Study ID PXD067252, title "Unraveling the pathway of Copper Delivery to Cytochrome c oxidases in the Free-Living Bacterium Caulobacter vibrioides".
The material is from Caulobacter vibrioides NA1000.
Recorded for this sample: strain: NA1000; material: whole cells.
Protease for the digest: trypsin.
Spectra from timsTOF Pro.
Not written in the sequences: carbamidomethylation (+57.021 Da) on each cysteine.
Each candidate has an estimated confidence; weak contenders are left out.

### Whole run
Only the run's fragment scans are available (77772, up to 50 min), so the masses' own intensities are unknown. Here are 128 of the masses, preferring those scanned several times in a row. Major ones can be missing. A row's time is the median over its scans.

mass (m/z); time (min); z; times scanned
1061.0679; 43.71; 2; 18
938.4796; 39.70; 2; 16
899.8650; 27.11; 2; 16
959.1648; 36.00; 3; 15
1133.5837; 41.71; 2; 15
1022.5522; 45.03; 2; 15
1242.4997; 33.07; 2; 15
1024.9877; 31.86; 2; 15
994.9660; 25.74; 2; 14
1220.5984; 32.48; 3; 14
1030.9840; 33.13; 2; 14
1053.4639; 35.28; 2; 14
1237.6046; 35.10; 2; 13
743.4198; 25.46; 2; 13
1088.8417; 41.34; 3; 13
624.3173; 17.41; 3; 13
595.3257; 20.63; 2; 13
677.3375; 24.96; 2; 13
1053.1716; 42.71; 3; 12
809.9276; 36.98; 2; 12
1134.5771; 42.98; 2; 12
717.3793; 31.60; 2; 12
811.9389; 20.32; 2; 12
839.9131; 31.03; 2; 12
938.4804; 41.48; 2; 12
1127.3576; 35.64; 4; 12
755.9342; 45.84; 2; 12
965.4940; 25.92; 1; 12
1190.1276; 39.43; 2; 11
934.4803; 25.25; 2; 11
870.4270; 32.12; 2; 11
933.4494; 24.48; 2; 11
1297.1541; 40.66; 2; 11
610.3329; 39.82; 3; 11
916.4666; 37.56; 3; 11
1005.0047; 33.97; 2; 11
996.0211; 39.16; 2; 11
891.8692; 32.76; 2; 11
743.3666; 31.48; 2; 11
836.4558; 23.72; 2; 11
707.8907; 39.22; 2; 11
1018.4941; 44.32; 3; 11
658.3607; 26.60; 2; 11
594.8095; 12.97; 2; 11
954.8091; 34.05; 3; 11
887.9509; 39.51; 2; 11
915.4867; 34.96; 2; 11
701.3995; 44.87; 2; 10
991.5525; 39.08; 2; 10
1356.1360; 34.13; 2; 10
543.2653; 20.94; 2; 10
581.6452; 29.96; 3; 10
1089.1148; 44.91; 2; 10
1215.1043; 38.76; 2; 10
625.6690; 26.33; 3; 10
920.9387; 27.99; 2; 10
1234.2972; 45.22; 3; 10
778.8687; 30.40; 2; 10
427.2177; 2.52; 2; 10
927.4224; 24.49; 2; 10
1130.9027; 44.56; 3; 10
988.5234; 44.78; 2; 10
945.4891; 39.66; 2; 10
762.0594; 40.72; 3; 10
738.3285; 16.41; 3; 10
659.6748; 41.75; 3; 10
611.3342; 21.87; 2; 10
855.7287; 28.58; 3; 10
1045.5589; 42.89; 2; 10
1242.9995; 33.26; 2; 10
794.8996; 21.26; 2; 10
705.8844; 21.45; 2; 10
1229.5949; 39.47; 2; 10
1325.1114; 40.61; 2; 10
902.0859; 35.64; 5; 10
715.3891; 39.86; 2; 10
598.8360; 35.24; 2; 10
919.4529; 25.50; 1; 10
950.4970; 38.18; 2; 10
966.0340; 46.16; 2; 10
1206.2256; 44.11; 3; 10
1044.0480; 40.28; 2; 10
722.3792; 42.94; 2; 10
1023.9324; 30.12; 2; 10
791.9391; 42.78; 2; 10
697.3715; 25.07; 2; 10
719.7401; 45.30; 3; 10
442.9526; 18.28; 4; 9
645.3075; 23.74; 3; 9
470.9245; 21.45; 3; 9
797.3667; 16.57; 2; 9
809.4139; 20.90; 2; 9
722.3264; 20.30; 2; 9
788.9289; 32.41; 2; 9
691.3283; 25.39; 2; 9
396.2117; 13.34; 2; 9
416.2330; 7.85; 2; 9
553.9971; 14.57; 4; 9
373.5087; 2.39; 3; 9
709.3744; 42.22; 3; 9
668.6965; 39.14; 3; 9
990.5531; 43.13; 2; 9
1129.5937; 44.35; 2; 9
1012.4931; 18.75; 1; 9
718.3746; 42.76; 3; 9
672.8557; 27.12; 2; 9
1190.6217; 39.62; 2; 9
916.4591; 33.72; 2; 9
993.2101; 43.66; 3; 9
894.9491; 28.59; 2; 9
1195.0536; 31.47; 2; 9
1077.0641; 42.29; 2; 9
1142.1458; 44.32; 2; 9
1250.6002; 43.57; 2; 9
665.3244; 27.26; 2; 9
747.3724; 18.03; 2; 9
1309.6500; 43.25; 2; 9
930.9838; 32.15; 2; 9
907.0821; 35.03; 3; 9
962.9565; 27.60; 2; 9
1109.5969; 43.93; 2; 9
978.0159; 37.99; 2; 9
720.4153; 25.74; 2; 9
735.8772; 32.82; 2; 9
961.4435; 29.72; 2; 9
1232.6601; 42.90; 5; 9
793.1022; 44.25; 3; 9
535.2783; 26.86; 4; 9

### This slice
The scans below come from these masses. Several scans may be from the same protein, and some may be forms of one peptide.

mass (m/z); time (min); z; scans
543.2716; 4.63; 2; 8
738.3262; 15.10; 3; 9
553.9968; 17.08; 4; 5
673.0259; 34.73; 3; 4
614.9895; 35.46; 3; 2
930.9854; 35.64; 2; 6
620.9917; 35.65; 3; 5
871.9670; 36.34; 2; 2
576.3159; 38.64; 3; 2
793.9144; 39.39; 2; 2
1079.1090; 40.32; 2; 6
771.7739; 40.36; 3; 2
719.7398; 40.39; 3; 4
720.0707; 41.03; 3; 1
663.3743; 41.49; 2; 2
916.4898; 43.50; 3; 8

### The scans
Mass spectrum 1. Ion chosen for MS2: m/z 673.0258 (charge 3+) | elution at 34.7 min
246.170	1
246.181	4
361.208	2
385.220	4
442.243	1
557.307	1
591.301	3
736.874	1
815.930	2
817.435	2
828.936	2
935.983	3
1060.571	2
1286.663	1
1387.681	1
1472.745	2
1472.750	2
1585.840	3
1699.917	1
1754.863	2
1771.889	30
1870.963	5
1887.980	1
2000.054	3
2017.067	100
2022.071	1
Candidate peptides:
* RIDGPLHDRPEWLADVK [99%]
What each peak is: y2 = 246.181 | y3 = 361.208 | b3 = 385.220 | b4 = 442.243 | y9(2+) = 557.307 | b12(2+) = 736.874 | b14(2+) = 828.936 | b16(2+) = 935.983 | b9 = 1060.571 | b11 = 1286.663 | b12 = 1472.745 | b13 = 1585.840 | b15-17 = 1754.863 | b15 = 1771.889 | b16 = 1870.963 | prec = 2017.067

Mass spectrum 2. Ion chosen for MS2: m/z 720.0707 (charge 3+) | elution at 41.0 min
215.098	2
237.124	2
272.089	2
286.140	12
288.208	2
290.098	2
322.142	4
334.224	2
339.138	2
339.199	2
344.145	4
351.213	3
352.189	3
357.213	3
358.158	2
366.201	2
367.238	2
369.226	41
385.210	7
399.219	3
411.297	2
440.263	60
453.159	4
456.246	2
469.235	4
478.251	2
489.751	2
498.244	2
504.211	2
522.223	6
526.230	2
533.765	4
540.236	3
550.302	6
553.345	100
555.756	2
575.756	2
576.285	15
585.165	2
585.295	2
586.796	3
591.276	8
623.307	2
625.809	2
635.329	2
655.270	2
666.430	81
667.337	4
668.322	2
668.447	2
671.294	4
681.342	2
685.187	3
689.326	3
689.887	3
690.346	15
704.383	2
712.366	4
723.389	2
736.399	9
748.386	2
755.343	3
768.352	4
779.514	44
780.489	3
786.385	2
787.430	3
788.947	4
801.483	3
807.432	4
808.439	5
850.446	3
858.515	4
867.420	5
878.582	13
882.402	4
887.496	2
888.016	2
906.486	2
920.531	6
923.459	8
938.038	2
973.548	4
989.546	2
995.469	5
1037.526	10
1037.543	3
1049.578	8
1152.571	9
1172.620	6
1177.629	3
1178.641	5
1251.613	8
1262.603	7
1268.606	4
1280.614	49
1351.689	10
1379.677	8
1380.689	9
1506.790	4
Candidate peptides:
* VDAVISHNSIDQ[Deamidated]VILIAPPR [55%]
* VDAVISHN[Deamidated]SIDQVILIAPPR [35%]
What each peak is, taking the likeliest candidate: b3 = 286.140 | int. DQ[Deamidated]V = 344.145 | y3-18 = 351.213 | a4 = 357.213 | y3 = 369.226 | b4 = 385.210 | int. ILIA = 411.297 | y4 = 440.263 | y5 = 553.345 | b11(2+) = 576.285 | y6 = 666.430 | b13-18(2+) = 681.342 | b13(2+) = 690.346 | y7 = 779.514 | y14(2+) = 787.430 | y8 = 878.582 | y16(2+) = 887.496 | b9 = 923.459 | b12-18 = 1262.603 | b12 = 1280.614 | a13 = 1351.689 | b13 = 1379.677 | b13 isotope = 1380.689

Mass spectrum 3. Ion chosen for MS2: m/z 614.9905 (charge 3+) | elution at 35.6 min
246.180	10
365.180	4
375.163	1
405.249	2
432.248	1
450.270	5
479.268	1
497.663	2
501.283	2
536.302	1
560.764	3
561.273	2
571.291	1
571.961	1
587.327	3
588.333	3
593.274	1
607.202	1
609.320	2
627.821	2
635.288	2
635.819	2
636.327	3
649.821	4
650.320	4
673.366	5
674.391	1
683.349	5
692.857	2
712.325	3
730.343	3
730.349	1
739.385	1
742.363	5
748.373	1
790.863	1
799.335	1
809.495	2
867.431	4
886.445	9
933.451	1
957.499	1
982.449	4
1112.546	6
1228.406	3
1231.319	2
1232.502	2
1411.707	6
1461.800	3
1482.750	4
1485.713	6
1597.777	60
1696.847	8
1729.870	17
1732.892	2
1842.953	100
Relative to scan 1, the neutral mass is about 174.11 Da lighter. The peaks in common include that scan's y2. Moved by the same mass, divided by the ion's charge: that scan's b9 to 886.445 (b8 here), b11 to 1112.546 (b10 here), b12(2+) to 649.821 (b11(2+) here), b13 to 1411.707 (b12 here), b15 to 1597.777 (b14 here).
Candidate peptides:
* ID[Dehydrated]GPLHDRPEWLADVK [85%]
What each peak is: y2 = 246.180 | b4 = 365.180 | y4 = 432.248 | prec-17(3+) = 609.320 | b11(2+) = 649.821 | b11(2+) isotope = 650.320 | y11(2+) = 683.349 | int. PEWLAD = 712.325 | b7 = 730.349 | b14-17(2+) = 790.863 | b8 = 886.445 | y8 = 957.499 | b10 = 1112.546 | b12 = 1411.707 | b13 = 1482.750 | b14 = 1597.777 | b15 = 1696.847 | y15 = 1729.870 | prec = 1842.953

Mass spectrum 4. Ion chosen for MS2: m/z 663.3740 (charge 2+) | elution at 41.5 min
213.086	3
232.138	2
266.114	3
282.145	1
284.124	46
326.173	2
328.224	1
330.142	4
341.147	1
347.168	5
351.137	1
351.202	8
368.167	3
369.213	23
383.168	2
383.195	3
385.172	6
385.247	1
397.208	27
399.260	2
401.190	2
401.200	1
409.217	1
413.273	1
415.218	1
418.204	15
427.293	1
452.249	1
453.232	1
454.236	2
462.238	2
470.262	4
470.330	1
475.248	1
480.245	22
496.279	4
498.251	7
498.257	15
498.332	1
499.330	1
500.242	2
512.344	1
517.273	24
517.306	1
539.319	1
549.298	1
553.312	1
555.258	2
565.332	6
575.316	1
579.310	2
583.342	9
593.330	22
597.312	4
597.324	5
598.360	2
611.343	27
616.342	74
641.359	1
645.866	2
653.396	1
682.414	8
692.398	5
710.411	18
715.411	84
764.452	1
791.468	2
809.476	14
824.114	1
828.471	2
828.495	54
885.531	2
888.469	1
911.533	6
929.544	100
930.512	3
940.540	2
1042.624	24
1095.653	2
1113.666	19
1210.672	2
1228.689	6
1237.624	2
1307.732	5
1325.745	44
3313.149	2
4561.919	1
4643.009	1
Candidate peptides:
* PDAITLVVVADGR [99%]
What each peak is: b2 = 213.086 | y2 = 232.138 | b3-18 = 266.114 | b3 = 284.124 | int. ITL = 328.224 | y3-17 = 330.142 | y3 = 347.168 | a4 = 369.213 | b4 = 397.208 | int. AITL = 399.260 | int. DAIT = 401.200 | int. TLVV = 413.273 | y4 = 418.204 | int. ITLV = 427.293 | a5 = 470.262 | b5-18 = 480.245 | b5 = 498.257 | y5-17 = 500.242 | y5 = 517.273 | a6 = 583.342 | b6-18 = 593.330 | b6 = 611.343 | y6 = 616.342 | a7 = 682.414 | b7-18 = 692.398 | b7 = 710.411 | y7 = 715.411 | b8-18 = 791.468 | b8 = 809.476 | y8 = 828.495 | y9-18 = 911.533 | y9 = 929.544 | y10 = 1042.624 | y11-18 = 1095.653 | y11 = 1113.666 | y12-18 = 1210.672 | y12 = 1228.689 | prec = 1325.745

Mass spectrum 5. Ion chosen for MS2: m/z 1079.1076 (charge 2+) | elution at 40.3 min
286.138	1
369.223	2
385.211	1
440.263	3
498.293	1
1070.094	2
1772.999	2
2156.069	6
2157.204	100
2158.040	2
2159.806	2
Candidate peptides:
* VDAVISHNSIDQVILIAPPR [90%]
What each peak is: b3 = 286.138 | y3 = 369.223 | b4 = 385.211 | y4 = 440.263 | b5 = 498.293 | prec-18(2+) = 1070.094 | y16 = 1772.999 | prec = 2157.204

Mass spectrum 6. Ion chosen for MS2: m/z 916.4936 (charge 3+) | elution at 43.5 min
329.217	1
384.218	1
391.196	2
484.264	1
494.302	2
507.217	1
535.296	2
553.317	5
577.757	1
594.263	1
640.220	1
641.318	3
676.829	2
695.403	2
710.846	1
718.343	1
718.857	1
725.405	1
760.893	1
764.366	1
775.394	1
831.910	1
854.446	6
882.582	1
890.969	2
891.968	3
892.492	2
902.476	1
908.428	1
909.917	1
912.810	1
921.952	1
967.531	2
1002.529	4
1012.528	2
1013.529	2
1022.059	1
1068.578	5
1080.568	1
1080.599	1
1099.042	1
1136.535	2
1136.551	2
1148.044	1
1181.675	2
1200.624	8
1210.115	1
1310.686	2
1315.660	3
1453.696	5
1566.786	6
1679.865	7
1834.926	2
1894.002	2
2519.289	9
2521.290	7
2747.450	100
Candidate peptides:
* KVTGSDAHDRVDATIITLETAVHAAR [90%]
What each peak is: b3 = 329.217 | y9(2+) = 484.264 | y5 = 553.317 | b12(2+) = 641.318 | b13(2+) = 676.829 | b14-18(2+) = 718.343 | y7 = 725.405 | y8 = 854.446 | b17(2+) = 890.969 | y9 = 967.531 | y10 = 1068.578 | y20(2+) = 1080.568 | y11 = 1181.675 | y23(2+) = 1210.115 | b14 = 1453.696 | b15 = 1566.786 | b16 = 1679.865 | b18 = 1894.002 | prec = 2747.450

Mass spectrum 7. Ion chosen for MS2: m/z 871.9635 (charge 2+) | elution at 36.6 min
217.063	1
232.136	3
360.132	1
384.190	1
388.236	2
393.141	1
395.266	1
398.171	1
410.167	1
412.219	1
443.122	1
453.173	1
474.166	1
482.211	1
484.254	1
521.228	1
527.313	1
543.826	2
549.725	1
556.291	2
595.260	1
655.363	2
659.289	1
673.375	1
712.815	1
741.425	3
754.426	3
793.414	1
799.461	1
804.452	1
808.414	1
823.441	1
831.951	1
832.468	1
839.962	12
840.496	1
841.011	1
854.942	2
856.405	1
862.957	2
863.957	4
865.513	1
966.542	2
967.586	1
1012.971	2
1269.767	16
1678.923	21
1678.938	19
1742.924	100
Candidate peptides:
* M[Oxidation]NPDAITLVVVADGRR [90%]
What each peak is: b4-64 = 410.167 | b4 = 474.166 | y5-18 = 556.291 | y6-18 = 655.363 | y6 = 673.375 | y14(2+) = 741.425 | y7-18 = 754.426 | prec-64(2+) = 839.962 | prec-18(2+) = 862.957 | y12 = 1269.767 | prec = 1742.924

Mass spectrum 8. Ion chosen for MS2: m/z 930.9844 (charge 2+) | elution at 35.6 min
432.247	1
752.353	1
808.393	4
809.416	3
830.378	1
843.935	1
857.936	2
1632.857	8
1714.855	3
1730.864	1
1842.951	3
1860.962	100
Candidate peptides:
* IDGPLHDRPEWLADVK [90%]
What each peak is: y4 = 432.247 | b15(2+) = 857.936 | y14 = 1632.857 | b15 = 1714.855 | y15-17 = 1730.864 | prec = 1860.962

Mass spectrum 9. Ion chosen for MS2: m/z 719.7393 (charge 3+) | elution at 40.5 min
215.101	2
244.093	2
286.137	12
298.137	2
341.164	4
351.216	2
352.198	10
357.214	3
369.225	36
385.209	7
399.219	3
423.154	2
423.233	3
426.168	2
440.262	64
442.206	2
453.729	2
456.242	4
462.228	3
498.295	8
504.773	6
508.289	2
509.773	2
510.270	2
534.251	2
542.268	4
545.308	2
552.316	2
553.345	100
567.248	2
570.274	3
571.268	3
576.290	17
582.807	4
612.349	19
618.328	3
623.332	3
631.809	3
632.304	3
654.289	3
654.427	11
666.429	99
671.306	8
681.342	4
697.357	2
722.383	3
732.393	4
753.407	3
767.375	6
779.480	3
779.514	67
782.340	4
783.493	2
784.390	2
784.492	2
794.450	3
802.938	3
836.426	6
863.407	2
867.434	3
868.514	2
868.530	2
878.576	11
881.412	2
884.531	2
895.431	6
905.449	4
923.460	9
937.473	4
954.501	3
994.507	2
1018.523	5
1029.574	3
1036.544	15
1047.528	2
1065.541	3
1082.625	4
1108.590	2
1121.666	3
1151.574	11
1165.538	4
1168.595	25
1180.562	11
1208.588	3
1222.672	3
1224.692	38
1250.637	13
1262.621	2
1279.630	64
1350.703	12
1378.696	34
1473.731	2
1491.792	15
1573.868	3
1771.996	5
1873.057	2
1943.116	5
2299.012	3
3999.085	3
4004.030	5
The same neutral mass as scan 5, in a different charge state and at about the same time. The peaks in common include that scan's b3, b4, b5, y3 and y4.
Candidate peptides:
* VDAVISHNSIDQVILIAPPR [99%]
What each peak is: b2 = 215.101 | int. DQ = 244.093 | b3 = 286.137 | y3-18 = 351.216 | y3-17 = 352.198 | a4 = 357.214 | y3 = 369.225 | b4 = 385.209 | y4-17 = 423.233 | y4 = 440.262 | b9(2+) = 462.228 | b5 = 498.295 | b10-18(2+) = 509.773 | b10-17(2+) = 510.270 | y5 = 553.345 | b11(2+) = 576.290 | b12-17(2+) = 631.809 | y6 = 666.429 | b13-17(2+) = 681.342 | b7 = 722.383 | y7 = 779.514 | b15(2+) = 802.938 | b8 = 836.426 | y8 = 878.576 | b9-18 = 905.449 | b9 = 923.460 | b10-18 = 1018.523 | y19(2+) = 1029.574 | b10 = 1036.544 | y10 = 1121.666 | b11 = 1151.574 | b12-17 = 1262.621 | b12 = 1279.630 | a13 = 1350.703 | b13 = 1378.696 | b14 = 1491.792 | y18 = 1943.116

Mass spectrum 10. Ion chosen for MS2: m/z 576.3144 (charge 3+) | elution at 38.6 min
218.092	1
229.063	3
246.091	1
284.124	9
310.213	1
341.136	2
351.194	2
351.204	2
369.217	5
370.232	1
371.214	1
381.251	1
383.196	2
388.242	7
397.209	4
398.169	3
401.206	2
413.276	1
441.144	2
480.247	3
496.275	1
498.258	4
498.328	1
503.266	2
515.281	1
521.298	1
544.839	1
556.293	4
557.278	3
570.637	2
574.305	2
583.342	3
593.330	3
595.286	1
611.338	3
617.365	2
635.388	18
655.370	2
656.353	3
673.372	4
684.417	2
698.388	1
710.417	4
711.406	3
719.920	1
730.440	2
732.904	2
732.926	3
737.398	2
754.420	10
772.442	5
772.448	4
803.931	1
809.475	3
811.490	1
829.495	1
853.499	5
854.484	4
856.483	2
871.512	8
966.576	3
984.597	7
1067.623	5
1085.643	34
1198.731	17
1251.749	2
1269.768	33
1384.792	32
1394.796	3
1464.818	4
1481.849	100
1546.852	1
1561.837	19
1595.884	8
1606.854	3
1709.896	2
Candidate peptides:
* MNPDAITLVVVADGRR [99%]
What each peak is: a2 = 218.092 | b2-17 = 229.063 | b2 = 246.091 | int. PDA = 284.124 | y3-18 = 370.232 | y3-17 = 371.214 | y3 = 388.242 | int. PDAI = 397.209 | int. NPDA = 398.169 | int. DAIT = 401.206 | int. TLVV = 413.276 | b4-17 = 441.144 | int. PDAIT = 498.258 | y4 = 503.266 | y5-18 = 556.293 | y5-17 = 557.278 | prec-17(3+) = 570.637 | y5 = 574.305 | int. PDAITL = 611.338 | y12(2+) = 635.388 | y6-18 = 655.370 | y6-17 = 656.353 | y6 = 673.372 | y14-17(2+) = 732.904 | y7 = 772.442 | y8-18 = 853.499 | y8-17 = 854.484 | y8 = 871.512 | y9-18 = 966.576 | y9 = 984.597 | y10-18 = 1067.623 | y10 = 1085.643 | y11 = 1198.731 | y12-18 = 1251.749 | y12 = 1269.768 | y13 = 1384.792 | y14-17 = 1464.818 | y14 = 1481.849 | y15 = 1595.884

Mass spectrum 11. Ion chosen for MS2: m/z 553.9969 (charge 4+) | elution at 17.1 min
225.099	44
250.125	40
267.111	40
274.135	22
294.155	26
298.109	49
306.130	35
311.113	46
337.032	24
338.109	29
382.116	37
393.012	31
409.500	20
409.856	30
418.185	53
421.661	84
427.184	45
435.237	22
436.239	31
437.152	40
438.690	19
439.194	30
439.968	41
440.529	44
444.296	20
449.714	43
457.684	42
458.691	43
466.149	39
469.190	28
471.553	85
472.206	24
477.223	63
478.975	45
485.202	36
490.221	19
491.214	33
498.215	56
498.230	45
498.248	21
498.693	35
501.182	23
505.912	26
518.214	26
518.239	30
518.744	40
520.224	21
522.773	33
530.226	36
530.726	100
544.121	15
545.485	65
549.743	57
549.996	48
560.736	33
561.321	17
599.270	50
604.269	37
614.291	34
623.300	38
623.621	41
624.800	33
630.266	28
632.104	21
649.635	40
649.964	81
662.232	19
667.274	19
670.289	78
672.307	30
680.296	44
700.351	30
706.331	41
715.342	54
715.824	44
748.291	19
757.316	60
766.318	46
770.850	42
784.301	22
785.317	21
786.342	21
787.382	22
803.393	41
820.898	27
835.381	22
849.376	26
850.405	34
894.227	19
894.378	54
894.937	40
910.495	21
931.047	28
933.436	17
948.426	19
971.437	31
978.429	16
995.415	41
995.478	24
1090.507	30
Candidate peptides:
* EHHDHGAPSHITHSGDAHDR [90%]
What each peak is: b2 = 267.111 | int. PSHI = 435.237 | y8-18(2+) = 438.690 | b12(3+) = 440.529 | y13(3+) = 477.223 | y9(2+) = 498.215 | y4 = 498.248 | b4-18 = 501.182 | prec-17(4+) = 549.743 | prec-17(4+) isotope = 549.996 | y11-18(2+) = 614.291 | y11(2+) = 623.300 | y18(3+) = 649.635 | y18(3+) isotope = 649.964 | y6 = 670.289 | b19(3+) = 680.296 | y13-18(2+) = 706.331 | y13(2+) = 715.342 | y7 = 757.316 | y15-17(2+) = 770.850 | b7 = 784.301 | b16-18(2+) = 849.376 | y8 = 894.378 | y9 = 995.415 | y10-18 = 1090.507

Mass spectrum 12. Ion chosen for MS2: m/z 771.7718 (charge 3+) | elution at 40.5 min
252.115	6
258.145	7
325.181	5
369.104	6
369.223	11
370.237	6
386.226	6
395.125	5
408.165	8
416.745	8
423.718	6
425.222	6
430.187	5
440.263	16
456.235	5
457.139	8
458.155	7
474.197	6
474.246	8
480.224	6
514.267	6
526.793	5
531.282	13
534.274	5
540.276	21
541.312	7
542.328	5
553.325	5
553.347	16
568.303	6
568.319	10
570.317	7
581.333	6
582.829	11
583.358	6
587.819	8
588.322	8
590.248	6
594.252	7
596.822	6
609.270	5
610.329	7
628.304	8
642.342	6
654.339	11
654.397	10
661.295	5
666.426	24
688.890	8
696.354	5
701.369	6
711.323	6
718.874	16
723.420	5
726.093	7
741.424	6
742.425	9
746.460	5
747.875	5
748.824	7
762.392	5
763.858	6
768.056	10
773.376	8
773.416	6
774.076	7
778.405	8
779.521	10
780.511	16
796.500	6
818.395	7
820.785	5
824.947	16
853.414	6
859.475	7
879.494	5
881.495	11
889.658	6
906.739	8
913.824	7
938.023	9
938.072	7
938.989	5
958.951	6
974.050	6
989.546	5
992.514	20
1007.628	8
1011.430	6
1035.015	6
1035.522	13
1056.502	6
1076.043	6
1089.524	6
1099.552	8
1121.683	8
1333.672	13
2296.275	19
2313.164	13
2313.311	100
Compared with scan 5, this peptide measures about 156.09 Da heavier. The peaks in common include scan 5's y3 and y4. Moved by the same mass: scan 5's b4 to 541.312 (b5 here), b5 to 654.397 (b6 here).
Candidate peptides:
* RVDAVISHNSIDQVILIAPPR [99%]
What each peak is: y3 = 369.223 | b4-17 = 425.222 | y4 = 440.263 | b10-18(2+) = 531.282 | b10(2+) = 540.276 | b5 = 541.312 | y5 = 553.347 | b11-18(2+) = 587.819 | b11-17(2+) = 588.322 | b11(2+) = 596.822 | b12(2+) = 654.339 | b6 = 654.397 | y6 = 666.426 | b7-18 = 723.420 | b7 = 741.424 | y7 = 779.521 | b9 = 992.514 | y10 = 1121.683 | prec = 2313.311

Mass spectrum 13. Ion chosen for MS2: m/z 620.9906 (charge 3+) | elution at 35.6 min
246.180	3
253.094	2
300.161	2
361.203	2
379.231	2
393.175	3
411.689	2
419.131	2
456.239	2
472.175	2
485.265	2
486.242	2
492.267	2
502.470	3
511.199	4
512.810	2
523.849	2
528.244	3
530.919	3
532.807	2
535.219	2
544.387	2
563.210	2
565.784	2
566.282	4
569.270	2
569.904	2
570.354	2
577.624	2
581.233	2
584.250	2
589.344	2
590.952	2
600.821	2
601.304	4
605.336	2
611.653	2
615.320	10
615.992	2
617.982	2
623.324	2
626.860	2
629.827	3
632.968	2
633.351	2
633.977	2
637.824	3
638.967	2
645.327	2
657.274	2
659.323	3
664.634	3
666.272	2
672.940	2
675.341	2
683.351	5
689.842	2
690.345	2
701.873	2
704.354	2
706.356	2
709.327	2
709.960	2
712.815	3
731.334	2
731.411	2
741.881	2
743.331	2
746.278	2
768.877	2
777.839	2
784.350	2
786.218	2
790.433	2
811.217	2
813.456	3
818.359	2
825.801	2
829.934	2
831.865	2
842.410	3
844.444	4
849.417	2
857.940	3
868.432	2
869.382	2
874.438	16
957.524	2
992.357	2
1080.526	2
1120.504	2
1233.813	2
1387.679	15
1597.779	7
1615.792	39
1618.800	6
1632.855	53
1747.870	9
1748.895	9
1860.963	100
Compared with scan 3, this peptide measures about 18.00 Da heavier. The peaks in common include scan 3's y2 and y11(2+). Shifted by that mass: scan 3's b14 to 1615.792, y15 to 1747.870.
Candidate peptides:
* IDGPLHDRPEWLADVK [90%]
What each peak is: y2 = 246.180 | y3 = 361.203 | b10(2+) = 565.784 | prec-17(3+) = 615.320 | y11(2+) = 683.351 | b12-18(2+) = 706.356 | y6 = 731.411 | b13-18(2+) = 741.881 | b15-17(2+) = 849.417 | b15(2+) = 857.940 | y15(2+) = 874.438 | b14-18 = 1597.779 | b14 = 1615.792 | y14 = 1632.855 | y15 = 1747.870 | prec = 1860.963

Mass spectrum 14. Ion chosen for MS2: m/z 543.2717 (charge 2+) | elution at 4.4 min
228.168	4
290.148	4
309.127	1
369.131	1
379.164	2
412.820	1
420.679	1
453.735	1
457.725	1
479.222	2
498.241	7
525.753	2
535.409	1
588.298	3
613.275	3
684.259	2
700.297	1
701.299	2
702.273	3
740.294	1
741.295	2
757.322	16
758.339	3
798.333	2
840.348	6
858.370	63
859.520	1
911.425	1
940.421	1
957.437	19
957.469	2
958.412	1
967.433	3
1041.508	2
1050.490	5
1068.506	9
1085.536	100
Candidate peptides:
* KVTGSDAHDR [99%]
What each peak is: b2 = 228.168 | y2 = 290.148 | y7(2+) = 379.164 | y8-18(2+) = 420.679 | y9(2+) = 479.222 | y4 = 498.241 | b6 = 588.298 | y6 = 700.297 | y7-17 = 740.294 | y7 = 757.322 | y8 = 858.370 | b9 = 911.425 | y9 = 957.437 | prec = 1085.536

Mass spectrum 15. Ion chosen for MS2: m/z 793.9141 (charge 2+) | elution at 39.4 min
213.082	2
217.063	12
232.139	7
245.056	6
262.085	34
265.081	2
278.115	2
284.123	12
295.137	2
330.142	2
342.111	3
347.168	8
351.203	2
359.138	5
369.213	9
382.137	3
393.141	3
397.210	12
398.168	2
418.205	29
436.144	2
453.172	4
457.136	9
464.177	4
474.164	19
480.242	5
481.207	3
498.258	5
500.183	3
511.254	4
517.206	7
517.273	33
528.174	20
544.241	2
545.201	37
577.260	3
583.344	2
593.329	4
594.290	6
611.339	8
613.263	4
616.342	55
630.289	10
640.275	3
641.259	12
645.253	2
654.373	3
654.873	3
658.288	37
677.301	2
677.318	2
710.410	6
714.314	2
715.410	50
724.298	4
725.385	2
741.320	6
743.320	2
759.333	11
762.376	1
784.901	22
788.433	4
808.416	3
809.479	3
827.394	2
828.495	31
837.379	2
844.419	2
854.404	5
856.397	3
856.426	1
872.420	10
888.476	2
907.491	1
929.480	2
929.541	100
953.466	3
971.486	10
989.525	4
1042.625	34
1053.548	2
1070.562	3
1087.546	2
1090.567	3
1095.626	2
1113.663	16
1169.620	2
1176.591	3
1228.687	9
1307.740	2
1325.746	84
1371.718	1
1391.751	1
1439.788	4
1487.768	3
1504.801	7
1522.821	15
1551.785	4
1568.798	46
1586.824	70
Against scan 7, this peptide measures about 156.10 Da lighter. Shared peaks include scan 7's b4. Shifted by that mass: that scan's y6 to 517.273 (y5 here), y12 to 1113.663 (y11 here).
Candidate peptides:
* M[Oxidation]NPDAITLVVVADGR [99%]
What each peak is: y2 = 232.139 | b2-17 = 245.056 | b2 = 262.085 | int. PDA = 284.123 | y3-17 = 330.142 | b3-17 = 342.111 | y3 = 347.168 | b3 = 359.138 | int. PDAI = 397.210 | int. NPDA = 398.168 | y4 = 418.205 | b4-17 = 457.136 | b4 = 474.164 | b5-64 = 481.207 | int. PDAIT = 498.258 | a5 = 517.206 | y5 = 517.273 | b5-17 = 528.174 | b5 = 545.201 | b6-64 = 594.290 | int. PDAITL = 611.339 | y6 = 616.342 | a6 = 630.289 | b6-18 = 640.275 | b6-17 = 641.259 | y13-18(2+) = 654.373 | y13-18(2+) isotope = 654.873 | b6 = 658.288 | y7 = 715.410 | b7-18 = 741.320 | b7 = 759.333 | prec-18(2+) = 784.901 | b8-64 = 808.416 | y8 = 828.495 | a8 = 844.419 | b8-18 = 854.404 | b8 = 872.420 | b9-64 = 907.491 | y9 = 929.541 | b9-18 = 953.466 | b9 = 971.486 | y10 = 1042.625 | b10 = 1070.562 | y11 = 1113.663 | b11 = 1169.620 | y12 = 1228.687 | y13-18 = 1307.740 | y13 = 1325.746 | y14 = 1439.788 | prec = 1586.824
Another precursor seems to contribute: TPITAFNTTTGAITTTPTISDVR (3+), giving y8 = 888.476 | y9 = 989.525 | y10 = 1090.567 | b12 = 1176.591

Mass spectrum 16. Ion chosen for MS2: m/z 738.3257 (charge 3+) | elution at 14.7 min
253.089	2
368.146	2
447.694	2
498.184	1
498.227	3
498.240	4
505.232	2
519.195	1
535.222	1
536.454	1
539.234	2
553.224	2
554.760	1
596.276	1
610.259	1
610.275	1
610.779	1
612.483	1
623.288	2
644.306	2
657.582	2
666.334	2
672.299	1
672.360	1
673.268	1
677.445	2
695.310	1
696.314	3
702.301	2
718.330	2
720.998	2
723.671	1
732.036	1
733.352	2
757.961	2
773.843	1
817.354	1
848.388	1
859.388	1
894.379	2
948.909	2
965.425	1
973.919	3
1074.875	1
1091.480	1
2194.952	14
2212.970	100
Same neutral mass as scan 11, in a different charge state, but 2 min earlier. Recurring here: that scan's y4, y8 and y11(2+).
Candidate peptides:
* EHHDHGAPSHITHSGDAHDR [90%]
What each peak is: y8(2+) = 447.694 | y4 = 498.240 | b4 = 519.195 | b10(2+) = 553.224 | y10(2+) = 554.760 | y11(2+) = 623.288 | y19(3+) = 695.310 | y8 = 894.379 | y18-17(2+) = 965.425 | y18(2+) = 973.919 | y10-17 = 1091.480 | prec = 2212.970

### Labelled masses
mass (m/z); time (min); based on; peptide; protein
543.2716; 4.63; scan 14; KVTGSDAHDR; Host cell attachment protein (A0A0H3CAZ2)
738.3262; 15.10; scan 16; EHHDHGAPSHITHSGDAHDR; Host cell attachment protein (A0A0H3CAZ2)
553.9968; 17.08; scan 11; EHHDHGAPSHITHSGDAHDR; Host cell attachment protein (A0A0H3CAZ2)
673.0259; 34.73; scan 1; RIDGPLHDRPEWLADVK; Host cell attachment protein (A0A0H3CAZ2)
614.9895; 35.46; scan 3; ID[Dehydrated]GPLHDRPEWLADVK; Host cell attachment protein (A0A0H3CAZ2)
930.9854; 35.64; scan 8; IDGPLHDRPEWLADVK; Host cell attachment protein (A0A0H3CAZ2)
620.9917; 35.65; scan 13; IDGPLHDRPEWLADVK; Host cell attachment protein (A0A0H3CAZ2)
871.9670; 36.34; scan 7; M[Oxidation]NPDAITLVVVADGRR; Host cell attachment protein (A0A0H3CAZ2)
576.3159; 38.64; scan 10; MNPDAITLVVVADGRR; Host cell attachment protein (A0A0H3CAZ2)
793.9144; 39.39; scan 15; M[Oxidation]NPDAITLVVVADGR; Host cell attachment protein (A0A0H3CAZ2)
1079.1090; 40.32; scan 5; VDAVISHNSIDQVILIAPPR; Host cell attachment protein (A0A0H3CAZ2)
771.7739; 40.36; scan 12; RVDAVISHNSIDQVILIAPPR; Host cell attachment protein (A0A0H3CAZ2)
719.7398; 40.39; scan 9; VDAVISHNSIDQVILIAPPR; Host cell attachment protein (A0A0H3CAZ2)
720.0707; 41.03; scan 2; VDAVISHNSIDQ[Deamidated]VILIAPPR (site uncertain); Host cell attachment protein (A0A0H3CAZ2)
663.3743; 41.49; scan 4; PDAITLVVVADGR; Host cell attachment protein (A0A0H3CAZ2)
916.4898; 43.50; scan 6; KVTGSDAHDRVDATIITLETAVHAAR; Host cell attachment protein (A0A0H3CAZ2)

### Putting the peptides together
- Scans 1, 2, 3, 4, 5, 6, 7, 8, 9, 10, 11, 12, 13, 14, 15 and 16: 10 peptides of Host cell attachment protein (CCNA_02604, A0A0H3CAZ2). These scans cover residues 1-16, 24-60, 72-92 and 108-133 of its 138 residues.